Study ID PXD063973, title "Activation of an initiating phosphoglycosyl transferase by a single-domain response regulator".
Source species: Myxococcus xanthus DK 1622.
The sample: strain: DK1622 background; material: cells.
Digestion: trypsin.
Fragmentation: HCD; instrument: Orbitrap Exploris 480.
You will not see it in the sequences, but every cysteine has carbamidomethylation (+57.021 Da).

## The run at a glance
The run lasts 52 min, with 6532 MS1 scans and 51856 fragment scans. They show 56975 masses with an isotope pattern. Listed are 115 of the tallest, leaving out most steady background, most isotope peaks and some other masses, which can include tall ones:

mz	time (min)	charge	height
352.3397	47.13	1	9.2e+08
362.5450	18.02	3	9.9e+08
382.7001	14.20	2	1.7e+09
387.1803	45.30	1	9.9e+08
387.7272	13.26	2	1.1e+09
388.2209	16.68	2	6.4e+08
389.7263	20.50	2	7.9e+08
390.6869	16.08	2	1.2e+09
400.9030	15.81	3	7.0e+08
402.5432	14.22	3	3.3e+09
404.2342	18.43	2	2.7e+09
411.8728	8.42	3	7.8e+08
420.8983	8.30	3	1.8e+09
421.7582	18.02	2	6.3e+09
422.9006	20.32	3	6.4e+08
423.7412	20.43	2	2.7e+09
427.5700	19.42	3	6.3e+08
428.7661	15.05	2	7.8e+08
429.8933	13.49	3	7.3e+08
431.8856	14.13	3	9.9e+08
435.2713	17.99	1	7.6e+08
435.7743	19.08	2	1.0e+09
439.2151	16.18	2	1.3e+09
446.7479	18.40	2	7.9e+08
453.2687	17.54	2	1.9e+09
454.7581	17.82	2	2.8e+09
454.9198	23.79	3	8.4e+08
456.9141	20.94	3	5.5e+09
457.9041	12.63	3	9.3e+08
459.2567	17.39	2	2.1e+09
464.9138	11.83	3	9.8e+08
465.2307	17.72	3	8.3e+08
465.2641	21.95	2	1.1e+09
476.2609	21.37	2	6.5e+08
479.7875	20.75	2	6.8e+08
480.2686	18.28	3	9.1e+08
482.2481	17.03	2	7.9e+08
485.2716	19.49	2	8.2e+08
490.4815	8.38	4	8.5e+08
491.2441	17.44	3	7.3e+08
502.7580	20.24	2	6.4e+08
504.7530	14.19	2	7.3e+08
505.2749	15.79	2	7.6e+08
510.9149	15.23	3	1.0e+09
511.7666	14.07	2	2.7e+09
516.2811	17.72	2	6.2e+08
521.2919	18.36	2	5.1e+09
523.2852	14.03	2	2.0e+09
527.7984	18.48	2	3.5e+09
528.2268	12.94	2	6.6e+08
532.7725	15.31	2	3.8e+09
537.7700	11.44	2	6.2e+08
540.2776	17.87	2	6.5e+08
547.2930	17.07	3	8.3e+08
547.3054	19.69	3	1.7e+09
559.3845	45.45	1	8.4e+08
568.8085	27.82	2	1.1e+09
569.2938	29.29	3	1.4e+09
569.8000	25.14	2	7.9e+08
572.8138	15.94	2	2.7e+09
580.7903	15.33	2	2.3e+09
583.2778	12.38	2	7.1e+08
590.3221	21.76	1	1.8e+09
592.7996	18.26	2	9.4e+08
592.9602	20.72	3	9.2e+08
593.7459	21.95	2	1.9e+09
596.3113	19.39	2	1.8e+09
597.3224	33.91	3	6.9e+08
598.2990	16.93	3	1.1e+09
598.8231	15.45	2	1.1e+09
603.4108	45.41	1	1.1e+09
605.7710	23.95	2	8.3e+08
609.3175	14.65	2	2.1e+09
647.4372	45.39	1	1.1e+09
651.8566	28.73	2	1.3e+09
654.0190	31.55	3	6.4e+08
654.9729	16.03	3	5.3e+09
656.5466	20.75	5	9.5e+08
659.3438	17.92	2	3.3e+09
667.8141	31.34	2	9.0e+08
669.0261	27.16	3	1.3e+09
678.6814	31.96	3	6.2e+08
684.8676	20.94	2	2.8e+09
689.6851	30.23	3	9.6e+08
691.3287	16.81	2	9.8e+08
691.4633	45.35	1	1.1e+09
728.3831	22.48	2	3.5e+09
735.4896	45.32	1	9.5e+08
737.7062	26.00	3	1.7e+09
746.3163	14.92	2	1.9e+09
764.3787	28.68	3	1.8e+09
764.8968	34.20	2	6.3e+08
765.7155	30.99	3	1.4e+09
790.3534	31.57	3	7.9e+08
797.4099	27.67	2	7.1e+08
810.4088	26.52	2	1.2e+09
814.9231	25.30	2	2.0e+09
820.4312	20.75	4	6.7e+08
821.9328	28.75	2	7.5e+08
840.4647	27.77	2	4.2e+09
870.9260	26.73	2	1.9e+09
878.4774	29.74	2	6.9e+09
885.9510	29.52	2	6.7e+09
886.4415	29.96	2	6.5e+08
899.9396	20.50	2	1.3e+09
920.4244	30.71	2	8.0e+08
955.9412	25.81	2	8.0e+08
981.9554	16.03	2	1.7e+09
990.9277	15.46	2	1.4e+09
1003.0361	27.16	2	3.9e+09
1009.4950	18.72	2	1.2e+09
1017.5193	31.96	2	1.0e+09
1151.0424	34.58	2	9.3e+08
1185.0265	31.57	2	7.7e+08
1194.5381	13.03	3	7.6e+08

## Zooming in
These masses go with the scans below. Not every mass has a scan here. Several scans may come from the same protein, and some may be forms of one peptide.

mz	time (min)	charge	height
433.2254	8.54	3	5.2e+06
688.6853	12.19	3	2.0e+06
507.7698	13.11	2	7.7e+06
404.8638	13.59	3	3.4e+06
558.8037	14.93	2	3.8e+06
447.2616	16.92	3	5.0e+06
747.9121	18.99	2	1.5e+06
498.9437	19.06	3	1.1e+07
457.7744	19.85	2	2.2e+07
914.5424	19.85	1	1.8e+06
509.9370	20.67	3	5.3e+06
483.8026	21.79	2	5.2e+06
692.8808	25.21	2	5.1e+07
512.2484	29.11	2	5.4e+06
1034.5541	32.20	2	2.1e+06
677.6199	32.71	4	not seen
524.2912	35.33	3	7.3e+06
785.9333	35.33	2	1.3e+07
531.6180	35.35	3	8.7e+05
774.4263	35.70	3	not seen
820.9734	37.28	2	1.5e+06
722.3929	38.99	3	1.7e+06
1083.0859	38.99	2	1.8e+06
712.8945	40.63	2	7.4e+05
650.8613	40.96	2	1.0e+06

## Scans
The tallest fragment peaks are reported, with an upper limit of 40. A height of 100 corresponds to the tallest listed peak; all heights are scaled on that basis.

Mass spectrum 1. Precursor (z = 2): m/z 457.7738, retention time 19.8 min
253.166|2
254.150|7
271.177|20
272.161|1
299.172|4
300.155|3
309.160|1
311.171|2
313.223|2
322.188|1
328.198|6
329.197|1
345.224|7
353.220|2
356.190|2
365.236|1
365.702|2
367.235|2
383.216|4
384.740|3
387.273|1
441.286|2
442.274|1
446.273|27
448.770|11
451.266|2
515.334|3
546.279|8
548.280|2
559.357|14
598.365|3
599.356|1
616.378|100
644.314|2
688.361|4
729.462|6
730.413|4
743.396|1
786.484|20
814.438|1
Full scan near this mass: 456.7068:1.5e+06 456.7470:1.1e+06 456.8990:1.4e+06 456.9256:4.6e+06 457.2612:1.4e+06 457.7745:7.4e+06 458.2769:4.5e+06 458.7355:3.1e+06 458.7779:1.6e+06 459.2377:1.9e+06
Fragment matches:
- int GLT-H2O, 254.150
- y5-H2O 2+, 271.177
- int GLT, 272.161
- b4, 299.172
- y3-NH3, 328.198
- y3, 345.224
- b5, 356.190
- y7 2+, 365.236
- y8-H2O 2+, 384.740
- y4, 446.273
- prec-H2O 2+, 448.770
- b6-H2O, 451.266
- y5, 559.357
- y6-H2O, 598.365
- y6-NH3, 599.356
- y6, 616.378
- y7, 729.462
- y8, 786.484
Ranked matches:
1. GAGLGLTVAR: very high, 99%

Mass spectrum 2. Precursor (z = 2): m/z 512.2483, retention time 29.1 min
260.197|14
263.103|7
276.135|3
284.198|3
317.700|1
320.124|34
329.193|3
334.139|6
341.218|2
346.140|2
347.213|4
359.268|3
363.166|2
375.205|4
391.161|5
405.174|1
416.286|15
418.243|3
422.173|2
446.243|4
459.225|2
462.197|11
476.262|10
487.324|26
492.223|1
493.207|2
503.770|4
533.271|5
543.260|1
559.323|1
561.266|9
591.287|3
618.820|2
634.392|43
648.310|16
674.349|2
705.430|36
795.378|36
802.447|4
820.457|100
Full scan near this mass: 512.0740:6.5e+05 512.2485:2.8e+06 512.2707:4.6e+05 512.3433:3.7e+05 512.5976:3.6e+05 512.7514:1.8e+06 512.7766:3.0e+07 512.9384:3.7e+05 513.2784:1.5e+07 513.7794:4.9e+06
Fragment matches:
- y3, 329.193
- y4, 476.262
- y5, 591.287
- y6, 648.310
- y7, 795.378
Ranked matches:
1. DIFGDFGPR: very high, 99%

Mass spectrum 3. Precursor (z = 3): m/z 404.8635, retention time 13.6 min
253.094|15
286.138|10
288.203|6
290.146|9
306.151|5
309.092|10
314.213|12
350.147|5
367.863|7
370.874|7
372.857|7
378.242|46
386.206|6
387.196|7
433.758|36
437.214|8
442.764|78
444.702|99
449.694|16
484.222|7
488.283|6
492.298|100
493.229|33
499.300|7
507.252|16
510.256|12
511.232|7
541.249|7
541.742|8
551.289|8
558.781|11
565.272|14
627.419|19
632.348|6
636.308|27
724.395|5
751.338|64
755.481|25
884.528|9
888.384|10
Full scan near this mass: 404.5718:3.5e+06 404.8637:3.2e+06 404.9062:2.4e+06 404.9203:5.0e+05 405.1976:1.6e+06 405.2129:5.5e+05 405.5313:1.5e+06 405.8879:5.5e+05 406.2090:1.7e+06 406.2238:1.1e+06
Fragment matches:
- y2, 290.146
- int PHD, 350.147
- y3, 437.214
- y8 2+, 444.702
- y9-H2O 2+, 484.222
- y9 2+, 493.229
- y10-H2O 2+, 541.249
- y10-NH3 2+, 541.742
- y5, 565.272
- y6, 636.308
- y7, 751.338
Ranked matches:
1. LNPHDAAGFDR: very high, 99%

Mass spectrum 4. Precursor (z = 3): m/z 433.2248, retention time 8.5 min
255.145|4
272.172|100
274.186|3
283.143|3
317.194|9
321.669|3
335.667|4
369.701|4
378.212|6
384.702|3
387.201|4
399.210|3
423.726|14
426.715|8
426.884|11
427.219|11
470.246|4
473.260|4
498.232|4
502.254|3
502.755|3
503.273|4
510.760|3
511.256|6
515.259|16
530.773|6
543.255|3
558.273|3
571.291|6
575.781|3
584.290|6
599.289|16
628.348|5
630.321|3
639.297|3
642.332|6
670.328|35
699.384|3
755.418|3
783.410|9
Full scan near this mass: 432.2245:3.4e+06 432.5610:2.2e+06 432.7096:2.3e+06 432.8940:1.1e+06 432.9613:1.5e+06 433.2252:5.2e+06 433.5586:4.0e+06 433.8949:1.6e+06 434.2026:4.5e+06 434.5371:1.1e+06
Fragment matches:
- y2-NH3, 255.145
- y2, 272.172
- b7 2+, 335.667
- y3, 387.201
- b4, 399.210
- prec-H2O 3+, 427.219
- b5, 470.246
- y4-NH3, 498.232
- y4, 515.259
- b6, 599.289
- y5, 628.348
- a7, 642.332
- b7, 670.328
- y6, 699.384
- a8, 755.418
- b8, 783.410
Ranked matches:
1. GGQRAEALQDPR: very high, 99%

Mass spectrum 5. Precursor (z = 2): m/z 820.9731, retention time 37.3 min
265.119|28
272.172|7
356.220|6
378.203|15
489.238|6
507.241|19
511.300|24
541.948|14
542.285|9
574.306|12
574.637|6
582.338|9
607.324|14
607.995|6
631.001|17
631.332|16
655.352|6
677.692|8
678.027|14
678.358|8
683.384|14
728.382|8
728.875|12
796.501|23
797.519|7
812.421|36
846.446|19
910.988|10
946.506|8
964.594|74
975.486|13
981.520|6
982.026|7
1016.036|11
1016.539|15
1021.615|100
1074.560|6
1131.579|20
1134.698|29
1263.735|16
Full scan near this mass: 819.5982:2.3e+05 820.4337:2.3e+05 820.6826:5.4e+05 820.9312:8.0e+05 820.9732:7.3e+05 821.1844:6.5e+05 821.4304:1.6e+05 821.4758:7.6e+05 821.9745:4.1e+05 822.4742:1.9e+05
Fragment matches:
- b2, 265.119
- int LEL, 356.220
- b3, 378.203
- b4-H2O, 489.238
- b4, 507.241
- y8, 796.501
- y10, 964.594
- y11, 1021.615
- y12, 1134.698
- y13, 1263.735
Ranked matches:
1. TYLELGPAPILAGIGR: high, 90%
Probably mixed in: RGQGPETTIVHHAAPAPVAASVGVEYTAPAAPR/4 at m/z 820.43, with y2 272.172, y5 511.300, y6 582.338, y7 683.384, y8 846.446, y9 975.486, y10 1074.560, y11 1131.579

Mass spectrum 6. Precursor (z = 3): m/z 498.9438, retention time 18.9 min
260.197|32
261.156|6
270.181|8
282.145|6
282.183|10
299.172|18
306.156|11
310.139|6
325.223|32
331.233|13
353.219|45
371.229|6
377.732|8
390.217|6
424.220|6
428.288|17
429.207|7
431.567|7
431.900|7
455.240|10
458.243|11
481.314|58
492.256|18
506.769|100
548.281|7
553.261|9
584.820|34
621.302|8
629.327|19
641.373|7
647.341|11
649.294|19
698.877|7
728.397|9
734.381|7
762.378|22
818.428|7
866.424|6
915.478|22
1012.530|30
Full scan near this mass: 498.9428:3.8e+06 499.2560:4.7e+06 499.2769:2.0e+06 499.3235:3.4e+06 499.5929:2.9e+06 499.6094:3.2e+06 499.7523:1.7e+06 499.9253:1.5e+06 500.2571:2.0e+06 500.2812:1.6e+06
Fragment matches:
- int LQG, 299.172
- int PPD, 310.139
- int ELK-H2O, 353.219
- int ELK, 371.229
- y8 2+, 458.243
- y9 2+, 506.769
- y12-NH3 2+, 647.341
- y7, 818.428
- y8, 915.478
- y9, 1012.530
Ranked matches:
1. ALQGLPPDADELKK: low, 60%

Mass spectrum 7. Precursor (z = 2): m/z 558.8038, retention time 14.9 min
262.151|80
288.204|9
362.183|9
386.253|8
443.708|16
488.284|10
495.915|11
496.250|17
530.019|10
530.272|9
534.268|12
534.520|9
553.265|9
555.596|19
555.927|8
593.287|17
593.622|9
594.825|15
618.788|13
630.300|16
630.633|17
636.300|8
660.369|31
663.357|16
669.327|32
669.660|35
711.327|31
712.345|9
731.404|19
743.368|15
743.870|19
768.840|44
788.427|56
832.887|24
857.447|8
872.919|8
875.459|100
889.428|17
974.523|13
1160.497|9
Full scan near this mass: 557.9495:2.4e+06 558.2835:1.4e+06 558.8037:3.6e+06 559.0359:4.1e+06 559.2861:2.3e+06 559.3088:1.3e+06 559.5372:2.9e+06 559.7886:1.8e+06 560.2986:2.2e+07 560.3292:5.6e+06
Fragment matches:
- y2, 288.204
- y4, 488.284
- y6, 660.369
- y7, 731.404
- y8, 788.427
- y9-H2O, 857.447
- y9, 875.459
- y10, 974.523
Ranked matches:
1. AAVSGATAAELR: very high, 99%

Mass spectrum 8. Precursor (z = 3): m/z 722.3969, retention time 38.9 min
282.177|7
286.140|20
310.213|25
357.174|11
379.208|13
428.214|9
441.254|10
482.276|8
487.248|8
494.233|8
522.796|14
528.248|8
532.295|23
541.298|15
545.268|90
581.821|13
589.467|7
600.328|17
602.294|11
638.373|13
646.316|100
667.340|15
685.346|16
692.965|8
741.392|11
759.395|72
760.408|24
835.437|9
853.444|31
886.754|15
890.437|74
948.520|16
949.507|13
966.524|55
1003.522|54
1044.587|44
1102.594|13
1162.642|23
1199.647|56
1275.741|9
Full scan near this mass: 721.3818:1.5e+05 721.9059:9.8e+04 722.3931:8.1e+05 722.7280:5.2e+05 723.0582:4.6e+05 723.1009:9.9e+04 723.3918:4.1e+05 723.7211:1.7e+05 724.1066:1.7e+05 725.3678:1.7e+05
Fragment matches:
- int TPS, 286.140
- int LPV, 310.213
- b3, 357.174
- b4, 428.214
- int PVLM, 441.254
- y5-NH3, 528.248
- b5, 541.298
- y5, 545.268
- y11 2+, 600.328
- y6, 646.316
- b7-H2O, 667.340
- b7, 685.346
- y7-H2O, 741.392
- y7, 759.395
- b9-H2O, 835.437
- b9, 853.444
- y8, 890.437
- b10-H2O, 948.520
- b10-NH3, 949.507
- b10, 966.524
- y9, 1003.522
- y10, 1102.594
- b12, 1162.642
- y11, 1199.647
- b13, 1275.741
Ranked matches:
1. LQDALGSPALPVLMLTPSADR: high, 90%

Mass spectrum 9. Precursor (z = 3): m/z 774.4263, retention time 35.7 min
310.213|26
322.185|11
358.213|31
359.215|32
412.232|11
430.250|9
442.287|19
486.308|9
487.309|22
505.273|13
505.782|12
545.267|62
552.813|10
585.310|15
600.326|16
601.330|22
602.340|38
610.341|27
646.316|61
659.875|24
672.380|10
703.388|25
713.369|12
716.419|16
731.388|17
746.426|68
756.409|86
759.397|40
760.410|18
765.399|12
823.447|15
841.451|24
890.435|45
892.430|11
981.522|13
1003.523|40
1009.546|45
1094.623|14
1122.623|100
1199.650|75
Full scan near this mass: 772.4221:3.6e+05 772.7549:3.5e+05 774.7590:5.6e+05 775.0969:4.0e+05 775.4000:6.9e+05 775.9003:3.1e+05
Compared with scan 8, the neutral mass is about 156.09 Da heavier. Shared peaks include scan 8's y5, y6, y7, y8, y9, y11 and y11 2+. Shifted by that mass: scan 8's b7 to 841.451 (b8 here), b9 to 1009.546 (b10 here), b10 to 1122.623 (b11 here).
Fragment matches:
- int LPV, 310.213
- int LML, 358.213
- b10 2+, 505.273
- y5, 545.267
- b11-H2O 2+, 552.813
- y11 2+, 600.326
- b12-H2O 2+, 601.330
- b12 2+, 610.341
- y6, 646.316
- b13 2+, 659.875
- b14 2+, 716.419
- y7, 759.397
- b8-H2O, 823.447
- b8, 841.451
- y8, 890.435
- y9, 1003.523
- b10, 1009.546
- a11, 1094.623
- b11, 1122.623
- y11, 1199.650
Ranked matches:
1. RLQDALGSPALPVLMLTPSADR: high, 90%

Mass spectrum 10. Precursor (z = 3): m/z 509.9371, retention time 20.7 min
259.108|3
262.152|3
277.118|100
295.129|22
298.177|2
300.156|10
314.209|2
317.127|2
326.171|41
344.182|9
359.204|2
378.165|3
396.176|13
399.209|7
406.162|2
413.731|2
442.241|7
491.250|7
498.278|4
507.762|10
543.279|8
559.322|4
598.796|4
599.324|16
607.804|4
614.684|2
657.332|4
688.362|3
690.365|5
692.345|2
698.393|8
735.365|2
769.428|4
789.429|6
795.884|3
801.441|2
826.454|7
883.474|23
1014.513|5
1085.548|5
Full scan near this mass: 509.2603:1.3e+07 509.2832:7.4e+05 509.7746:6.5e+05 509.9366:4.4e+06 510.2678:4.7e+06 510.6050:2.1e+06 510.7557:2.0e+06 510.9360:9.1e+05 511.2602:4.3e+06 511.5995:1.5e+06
Fragment matches:
- y2, 262.152
- int VEA, 300.156
- b3, 314.209
- int AMGG, 317.127
- y3, 399.209
- y8 2+, 413.731
- y9 2+, 442.241
- y4, 498.278
- y10 2+, 507.762
- y11 2+, 543.279
- y12-H2O 2+, 598.796
- y5, 599.324
- y12 2+, 607.804
- y13 2+, 657.332
- y6, 698.393
- y7, 769.428
- y8, 826.454
- y9, 883.474
- y10, 1014.513
- y11, 1085.548
Ranked matches:
1. TLVEAMGGAVTVHSR: very high, 99%

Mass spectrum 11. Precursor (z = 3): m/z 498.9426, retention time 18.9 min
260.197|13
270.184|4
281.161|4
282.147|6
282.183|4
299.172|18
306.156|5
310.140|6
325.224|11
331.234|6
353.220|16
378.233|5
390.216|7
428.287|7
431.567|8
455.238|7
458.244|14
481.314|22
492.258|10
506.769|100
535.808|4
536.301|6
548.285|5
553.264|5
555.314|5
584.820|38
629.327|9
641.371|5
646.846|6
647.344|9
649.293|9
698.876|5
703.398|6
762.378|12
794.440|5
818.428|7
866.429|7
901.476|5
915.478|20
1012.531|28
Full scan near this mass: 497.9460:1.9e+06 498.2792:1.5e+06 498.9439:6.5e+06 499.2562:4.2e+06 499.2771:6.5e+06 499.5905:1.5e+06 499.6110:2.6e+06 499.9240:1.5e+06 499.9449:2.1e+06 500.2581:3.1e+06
Fragment matches:
- int LQG, 299.172
- int PPD, 310.140
- y8 2+, 458.244
- y9 2+, 506.769
- y12-H2O 2+, 646.846
- y12-NH3 2+, 647.344
- y6, 703.398
- y7, 818.428
- y8, 915.478
- y9, 1012.531
Ranked matches:
1. ALQGLPPDADELKK: high, 90%

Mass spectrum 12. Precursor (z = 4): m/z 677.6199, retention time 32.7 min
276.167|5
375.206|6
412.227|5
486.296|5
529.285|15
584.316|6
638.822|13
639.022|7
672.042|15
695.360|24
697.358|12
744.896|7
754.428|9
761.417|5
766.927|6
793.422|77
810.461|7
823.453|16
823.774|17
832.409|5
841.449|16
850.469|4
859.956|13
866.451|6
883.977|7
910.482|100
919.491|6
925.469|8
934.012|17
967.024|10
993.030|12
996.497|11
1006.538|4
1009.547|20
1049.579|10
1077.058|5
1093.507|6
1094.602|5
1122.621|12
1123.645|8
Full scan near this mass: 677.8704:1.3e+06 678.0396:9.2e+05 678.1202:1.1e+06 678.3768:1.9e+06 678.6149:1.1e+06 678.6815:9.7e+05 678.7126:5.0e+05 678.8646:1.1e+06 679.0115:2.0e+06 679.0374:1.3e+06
Against scan 9, this peptide measures about 386.19 Da heavier. Recurring here: scan 9's b8, b10 and b11. Shifted by that mass, divided by the ion's charge: that scan's y11 2+ to 793.422 (y14 2+ here).
Fragment matches:
- y2, 276.167
- b8-H2O 2+, 412.227
- y14 3+, 529.285
- b5, 584.316
- y11 2+, 638.822
- y12 2+, 695.360
- y13 2+, 744.896
- b7, 754.428
- y14 2+, 793.422
- b8-H2O, 823.453
- b8, 841.449
- y17 2+, 934.012
- b10, 1009.547
- b11, 1122.621
Ranked matches:
1. RLQDALGSPALPVLMLTPSADRETR: high, 90%

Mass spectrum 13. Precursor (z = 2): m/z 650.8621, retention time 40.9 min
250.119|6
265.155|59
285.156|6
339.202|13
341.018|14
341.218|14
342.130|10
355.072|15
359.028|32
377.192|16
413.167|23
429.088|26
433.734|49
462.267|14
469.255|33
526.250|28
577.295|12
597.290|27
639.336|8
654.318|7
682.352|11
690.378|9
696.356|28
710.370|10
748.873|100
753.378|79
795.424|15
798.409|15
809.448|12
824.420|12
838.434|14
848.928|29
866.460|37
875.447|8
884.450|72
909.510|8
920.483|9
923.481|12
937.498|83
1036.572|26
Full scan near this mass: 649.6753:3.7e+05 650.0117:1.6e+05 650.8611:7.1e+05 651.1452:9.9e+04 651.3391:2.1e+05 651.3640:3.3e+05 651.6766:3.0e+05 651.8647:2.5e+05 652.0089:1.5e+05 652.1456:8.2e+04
Fragment matches:
- y2, 265.155
- int QLP, 339.202
- b3, 341.218
- int PDE, 342.130
- int PDEA, 413.167
- int PDEAI, 526.250
- int PDEAIA, 597.290
- b7, 753.378
- b8, 866.460
- a9, 909.510
- b9-NH3, 920.483
- b9, 937.498
- b10, 1036.572
Ranked matches:
1. VQLPDEAIAVVF: very high, 99%

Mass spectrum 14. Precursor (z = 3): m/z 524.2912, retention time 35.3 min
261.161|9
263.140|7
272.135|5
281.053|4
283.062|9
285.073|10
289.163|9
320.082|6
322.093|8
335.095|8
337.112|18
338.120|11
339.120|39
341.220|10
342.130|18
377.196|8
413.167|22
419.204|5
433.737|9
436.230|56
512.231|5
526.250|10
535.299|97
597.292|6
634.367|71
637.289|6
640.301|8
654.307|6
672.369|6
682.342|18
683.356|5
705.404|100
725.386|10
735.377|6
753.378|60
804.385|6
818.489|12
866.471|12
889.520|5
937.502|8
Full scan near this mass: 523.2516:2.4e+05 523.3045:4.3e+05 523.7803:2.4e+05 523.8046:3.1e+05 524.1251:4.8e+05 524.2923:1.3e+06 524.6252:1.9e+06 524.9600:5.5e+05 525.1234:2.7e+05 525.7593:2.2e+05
Relative to scan 13, this peptide measures about 270.14 Da heavier. Shared peaks include that scan's b3, b7, b8 and b9. Shifted by that mass: scan 13's y2 to 535.299 (y4 here).
Fragment matches:
- y2-NH3, 272.135
- y2, 289.163
- b3, 341.220
- int PDE, 342.130
- int PDEA, 413.167
- y3-NH3, 419.204
- y3, 436.230
- int PDEAI, 526.250
- y4, 535.299
- int PDEAIA, 597.292
- y5, 634.367
- y12 2+, 672.369
- b6, 682.342
- y6, 705.404
- a7, 725.386
- b7, 753.378
- y7, 818.489
- b8, 866.471
- y8, 889.520
- b9, 937.502
Ranked matches:
1. VQLPDEAIAVVFNR: very high, 99%

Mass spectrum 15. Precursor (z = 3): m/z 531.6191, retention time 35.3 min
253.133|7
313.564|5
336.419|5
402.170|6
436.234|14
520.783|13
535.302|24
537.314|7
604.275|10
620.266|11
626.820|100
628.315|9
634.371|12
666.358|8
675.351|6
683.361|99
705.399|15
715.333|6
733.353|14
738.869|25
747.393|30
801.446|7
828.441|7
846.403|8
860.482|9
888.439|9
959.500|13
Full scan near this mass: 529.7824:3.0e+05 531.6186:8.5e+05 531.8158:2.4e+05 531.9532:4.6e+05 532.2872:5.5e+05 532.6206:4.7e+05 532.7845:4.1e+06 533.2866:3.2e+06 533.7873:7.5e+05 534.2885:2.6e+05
Against scan 14, the neutral mass is about 21.98 Da heavier. The peaks in common include scan 14's y3, y4, y5 and y6. Moved by the same mass, divided by the ion's charge: that scan's b8 to 888.439, b9 to 959.500, y12 2+ to 683.361.
Fragment matches:
- y3, 436.234
- y9 2+, 520.783
- y4, 535.302
- y11 2+, 626.820
- y5, 634.371
- y12 2+, 683.361
- y6, 705.399
- y13-NH3 2+, 738.869
- y13 2+, 747.393
- b8, 888.439
- b9, 959.500
Ranked matches:
1. VQLPDEAIAVVFNR, carrying a sodium ion in place of a proton (+21.982 Da) at an undetermined site: high, 90%

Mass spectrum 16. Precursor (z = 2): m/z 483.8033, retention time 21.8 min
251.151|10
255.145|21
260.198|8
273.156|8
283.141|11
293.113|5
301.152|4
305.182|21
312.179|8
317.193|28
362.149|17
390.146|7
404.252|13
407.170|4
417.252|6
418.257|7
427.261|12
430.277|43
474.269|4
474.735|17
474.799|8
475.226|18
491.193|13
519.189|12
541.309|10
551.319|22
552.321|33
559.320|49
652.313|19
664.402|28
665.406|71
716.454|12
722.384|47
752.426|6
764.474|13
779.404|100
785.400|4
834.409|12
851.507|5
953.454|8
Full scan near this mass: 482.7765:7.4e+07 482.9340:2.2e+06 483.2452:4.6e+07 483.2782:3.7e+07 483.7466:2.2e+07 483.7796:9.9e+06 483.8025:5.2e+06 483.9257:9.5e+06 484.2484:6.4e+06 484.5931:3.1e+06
Fragment matches:
- b2, 251.151
- y2, 260.198
- y7-H2O 2+, 418.257
- y7 2+, 427.261
- prec-H2O 2+, 474.799
- y6, 716.454
Ranked matches:
1. IHTLLELK: high, 90%
Probably mixed in: GGSVLFVGTK/2 at m/z 482.78, with b4 301.152, y3 305.182, y4 404.252, y5 551.319, y6 664.402

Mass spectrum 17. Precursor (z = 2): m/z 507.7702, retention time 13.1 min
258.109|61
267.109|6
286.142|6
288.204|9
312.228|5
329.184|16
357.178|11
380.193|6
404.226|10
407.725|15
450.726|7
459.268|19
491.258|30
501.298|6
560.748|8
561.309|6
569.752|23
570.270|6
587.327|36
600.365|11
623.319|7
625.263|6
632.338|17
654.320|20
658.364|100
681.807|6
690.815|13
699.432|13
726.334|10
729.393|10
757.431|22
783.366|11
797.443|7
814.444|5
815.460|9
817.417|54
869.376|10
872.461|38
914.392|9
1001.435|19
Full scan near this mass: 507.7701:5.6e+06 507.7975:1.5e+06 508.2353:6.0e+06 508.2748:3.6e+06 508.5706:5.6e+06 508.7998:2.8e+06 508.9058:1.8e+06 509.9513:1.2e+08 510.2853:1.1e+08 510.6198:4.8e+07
Fragment matches:
- b3, 258.109
- int ADV, 286.142
- a4, 329.184
- b4, 357.178
- y4, 459.268
- y5, 587.327
- y6, 658.364
- y7, 757.431
- y8, 872.461
Ranked matches:
1. AADVAQNLGR: very high, 99%

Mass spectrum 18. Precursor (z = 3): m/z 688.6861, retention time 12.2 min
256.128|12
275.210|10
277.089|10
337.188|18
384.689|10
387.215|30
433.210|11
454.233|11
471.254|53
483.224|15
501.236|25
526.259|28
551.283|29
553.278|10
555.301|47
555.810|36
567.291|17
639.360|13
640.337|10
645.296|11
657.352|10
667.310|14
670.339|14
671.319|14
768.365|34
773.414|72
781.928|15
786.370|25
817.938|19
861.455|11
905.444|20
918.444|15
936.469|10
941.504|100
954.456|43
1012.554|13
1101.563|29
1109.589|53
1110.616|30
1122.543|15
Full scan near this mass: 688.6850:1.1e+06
Fragment matches: -
Ranked matches: unassigned

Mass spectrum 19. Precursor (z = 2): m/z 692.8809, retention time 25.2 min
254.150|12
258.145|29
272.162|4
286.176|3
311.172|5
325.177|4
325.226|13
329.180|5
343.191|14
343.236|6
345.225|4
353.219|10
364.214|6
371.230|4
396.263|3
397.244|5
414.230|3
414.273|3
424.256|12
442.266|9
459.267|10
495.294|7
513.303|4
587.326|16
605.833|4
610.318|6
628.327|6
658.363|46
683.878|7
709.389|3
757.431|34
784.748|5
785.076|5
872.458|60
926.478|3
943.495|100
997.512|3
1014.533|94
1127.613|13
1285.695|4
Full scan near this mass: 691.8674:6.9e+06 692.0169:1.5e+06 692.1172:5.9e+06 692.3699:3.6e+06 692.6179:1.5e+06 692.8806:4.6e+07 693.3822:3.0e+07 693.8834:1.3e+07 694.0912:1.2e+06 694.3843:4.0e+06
Against scan 17, the neutral mass is about 370.22 Da heavier. Recurring here: scan 17's y4, y5, y6, y7 and y8. Moved by the same mass: that scan's b3 to 628.327 (b7 here).
Fragment matches:
- int GTL-H2O, 254.150
- b3, 258.145
- int GTL, 272.162
- int TLA, 286.176
- a4, 343.236
- y3, 345.225
- b4-H2O, 353.219
- b4, 371.230
- a5, 414.273
- b5-H2O, 424.256
- b5, 442.266
- y4, 459.267
- b6-H2O, 495.294
- b6, 513.303
- y5, 587.326
- y12-H2O 2+, 605.833
- b7-H2O, 610.318
- b7, 628.327
- y6, 658.363
- prec-H2O 2+, 683.878
- b8-H2O, 709.389
- y7, 757.431
- y8, 872.458
- y9, 943.495
- y10-NH3, 997.512
- y10, 1014.533
- y11, 1127.613
- y13, 1285.695
Ranked matches:
1. VGTLAADVAQNLGR: very high, 99%

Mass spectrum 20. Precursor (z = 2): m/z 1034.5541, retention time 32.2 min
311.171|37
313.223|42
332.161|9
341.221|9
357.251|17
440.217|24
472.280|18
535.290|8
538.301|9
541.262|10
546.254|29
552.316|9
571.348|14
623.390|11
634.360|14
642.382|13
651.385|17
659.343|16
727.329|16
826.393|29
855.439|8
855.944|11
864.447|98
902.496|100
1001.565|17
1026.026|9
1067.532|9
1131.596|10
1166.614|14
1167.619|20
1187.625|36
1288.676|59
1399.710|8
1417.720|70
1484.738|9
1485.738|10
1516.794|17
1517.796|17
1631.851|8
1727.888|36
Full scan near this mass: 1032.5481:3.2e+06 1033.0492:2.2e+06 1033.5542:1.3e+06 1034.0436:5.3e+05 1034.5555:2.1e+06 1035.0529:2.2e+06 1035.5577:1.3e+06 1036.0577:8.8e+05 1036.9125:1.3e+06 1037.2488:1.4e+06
Fragment matches:
- int PNV, 311.171
- a4, 313.223
- int PYA, 332.161
- b4, 341.221
- y3, 357.251
- int PNVE, 440.217
- y4, 472.280
- b6-NH3, 535.290
- int PNVET, 541.262
- int PYAVD, 546.254
- b6, 552.316
- y5, 571.348
- a7, 623.390
- b7-NH3, 634.360
- y6, 642.382
- b7, 651.385
- int PYAVDI, 659.343
- y16-H2O 2+, 855.439
- y16-NH3 2+, 855.944
- y16 2+, 864.447
- y8, 902.496
- y9, 1001.565
- prec-NH3 2+, 1026.026
- b11, 1067.532
- b12, 1166.614
- b12 isotope, 1167.619
- y11, 1187.625
- y12, 1288.676
- y13-H2O, 1399.710
- y13, 1417.720
- y14, 1516.794
- y14 isotope, 1517.796
- y16, 1727.888
Ranked matches:
1. LGGLPNVETGEVPYAVDIPK: very high, 99%

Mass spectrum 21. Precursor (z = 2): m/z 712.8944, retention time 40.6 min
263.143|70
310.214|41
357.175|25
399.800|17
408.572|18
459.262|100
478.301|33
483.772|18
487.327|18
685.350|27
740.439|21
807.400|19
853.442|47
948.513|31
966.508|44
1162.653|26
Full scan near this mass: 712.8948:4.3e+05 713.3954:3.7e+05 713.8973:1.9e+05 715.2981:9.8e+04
Relative to scan 8, this peptide measures about 740.39 Da lighter. Shared peaks include scan 8's b3, b7, b9, b10 and b12. Moved by the same mass: scan 8's y11 to 459.262 (y4 here).
Fragment matches:
- y2, 263.143
- int LPV, 310.214
- b3, 357.175
- y4, 459.262
- int PALPV, 478.301
- b7, 685.350
- y7, 740.439
- b9, 853.442
- b10-H2O, 948.513
- b10, 966.508
- b12, 1162.653
Ranked matches:
1. LQDALGSPALPVLM: high, 90%

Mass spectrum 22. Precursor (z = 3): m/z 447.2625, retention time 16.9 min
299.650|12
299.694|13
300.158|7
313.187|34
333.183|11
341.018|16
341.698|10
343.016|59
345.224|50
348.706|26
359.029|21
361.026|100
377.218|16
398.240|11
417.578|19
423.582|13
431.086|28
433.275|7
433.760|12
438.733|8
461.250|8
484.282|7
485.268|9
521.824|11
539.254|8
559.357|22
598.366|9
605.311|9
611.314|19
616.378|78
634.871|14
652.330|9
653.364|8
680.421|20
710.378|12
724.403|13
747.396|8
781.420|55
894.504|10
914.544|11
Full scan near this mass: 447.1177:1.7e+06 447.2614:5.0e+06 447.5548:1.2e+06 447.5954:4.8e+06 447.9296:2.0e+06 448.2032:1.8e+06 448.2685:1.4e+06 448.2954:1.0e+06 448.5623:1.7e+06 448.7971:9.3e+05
Against scan 1, the neutral mass is about 425.23 Da heavier. Shared peaks include scan 1's y3, y5 and y6. Shifted by that mass: scan 1's b4 to 724.403 (b8 here), b5 to 781.420 (b9 here).
Fragment matches:
- y3, 345.224
- y13 3+, 423.582
- y11 2+, 521.824
- y5, 559.357
- y6-H2O, 598.366
- b7, 611.314
- y6, 616.378
- y13 2+, 634.871
- b8, 724.403
- b9, 781.420
- b10, 894.504
- y10, 914.544
Ranked matches:
1. APEKGAGLGLTVAR: very high, 99%

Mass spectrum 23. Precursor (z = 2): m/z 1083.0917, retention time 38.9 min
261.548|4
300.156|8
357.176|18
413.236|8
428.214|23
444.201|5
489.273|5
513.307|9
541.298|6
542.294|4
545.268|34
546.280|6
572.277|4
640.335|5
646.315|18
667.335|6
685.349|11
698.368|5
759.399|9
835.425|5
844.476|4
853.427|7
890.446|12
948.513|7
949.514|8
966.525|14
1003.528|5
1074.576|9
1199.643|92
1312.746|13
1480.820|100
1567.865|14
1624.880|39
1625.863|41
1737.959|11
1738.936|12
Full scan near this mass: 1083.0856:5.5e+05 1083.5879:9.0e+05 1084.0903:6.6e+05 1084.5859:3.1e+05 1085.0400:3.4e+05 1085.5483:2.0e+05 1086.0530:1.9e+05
The same neutral mass as scan 8, at another charge and at about the same time. The peaks in common include that scan's b7, b10, y5, y6, y7, y8, y9 and y11.
Fragment matches:
- int DAL, 300.156
- b3, 357.176
- b4, 428.214
- a5, 513.307
- b5, 541.298
- y5, 545.268
- y6, 646.315
- b7-H2O, 667.335
- b7, 685.349
- y7, 759.399
- b9-H2O, 835.425
- y8, 890.446
- b10-H2O, 948.513
- b10-NH3, 949.514
- b10, 966.525
- y9, 1003.528
- prec-NH3 2+, 1074.576
- y11, 1199.643
- y12, 1312.746
- y14, 1480.820
- y15, 1567.865
- y16, 1624.880
- y17, 1737.959
Ranked matches:
1. LQDALGSPALPVLMLTPSADR: high, 90%

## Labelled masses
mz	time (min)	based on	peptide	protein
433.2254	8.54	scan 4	GGQRAEALQDPR	histidine kinase (Q1D0H0)
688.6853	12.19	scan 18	no label	-
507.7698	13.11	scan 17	AADVAQNLGR	histidine kinase (Q1D0H0)
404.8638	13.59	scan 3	LNPHDAAGFDR	Polyketide synthase (Q1D4F1)
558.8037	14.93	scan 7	AAVSGATAAELR	Polyketide synthase (Q1D4F1)
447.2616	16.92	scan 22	APEKGAGLGLTVAR	histidine kinase (Q1D0H0)
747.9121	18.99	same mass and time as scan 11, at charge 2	ALQGLPPDADELKK	histidine kinase (Q1D0H0)
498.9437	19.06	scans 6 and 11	ALQGLPPDADELKK	histidine kinase (Q1D0H0)
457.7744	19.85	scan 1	GAGLGLTVAR	histidine kinase (Q1D0H0)
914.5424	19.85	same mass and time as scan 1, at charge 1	GAGLGLTVAR	histidine kinase (Q1D0H0)
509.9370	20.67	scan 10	TLVEAMGGAVTVHSR	histidine kinase (Q1D0H0)
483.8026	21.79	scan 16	IHTLLELK	histidine kinase (Q1D0H0)
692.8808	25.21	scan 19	VGTLAADVAQNLGR	histidine kinase (Q1D0H0)
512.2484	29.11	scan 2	DIFGDFGPR	histidine kinase (Q1D0H0)
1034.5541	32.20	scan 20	LGGLPNVETGEVPYAVDIPK	cydA
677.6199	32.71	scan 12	RLQDALGSPALPVLMLTPSADRETR	histidine kinase (Q1D0H0)
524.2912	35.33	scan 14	VQLPDEAIAVVFNR	histidine kinase (Q1D0H0)
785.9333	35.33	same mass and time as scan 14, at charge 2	VQLPDEAIAVVFNR	histidine kinase (Q1D0H0)
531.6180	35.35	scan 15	VQLPDEAIAVVFNR plus a sodium ion in place of a proton (+21.982 Da), site not determined	histidine kinase (Q1D0H0)
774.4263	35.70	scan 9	RLQDALGSPALPVLMLTPSADR	histidine kinase (Q1D0H0)
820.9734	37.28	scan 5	TYLELGPAPILAGIGR	Polyketide synthase (Q1D4F1)
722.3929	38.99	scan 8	LQDALGSPALPVLMLTPSADR	histidine kinase (Q1D0H0)
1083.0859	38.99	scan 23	LQDALGSPALPVLMLTPSADR	histidine kinase (Q1D0H0)
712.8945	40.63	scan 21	LQDALGSPALPVLM	histidine kinase (Q1D0H0)
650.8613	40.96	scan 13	VQLPDEAIAVVF	histidine kinase (Q1D0H0)

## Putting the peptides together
- Scans 1, 2, 4, 8, 9, 10, 11, 12, 13, 14, 15, 16, 17, 19, 21, 22 and 23: 15 peptides of histidine kinase (MXAN_5715, Q1D0H0). These scans cover residues 86-110, 136-143, 149-160, 172-185, 201-214, 269-282, 318-326 and 353-381 of its 399 residues. Scan 6 may belong here too.
- Scans 3, 5 and 7: 3 peptides of Polyketide synthase (MXAN_4297, Q1D4F1). These scans cover residues 519-530, 821-836 and 1294-1304 of its 1829 residues.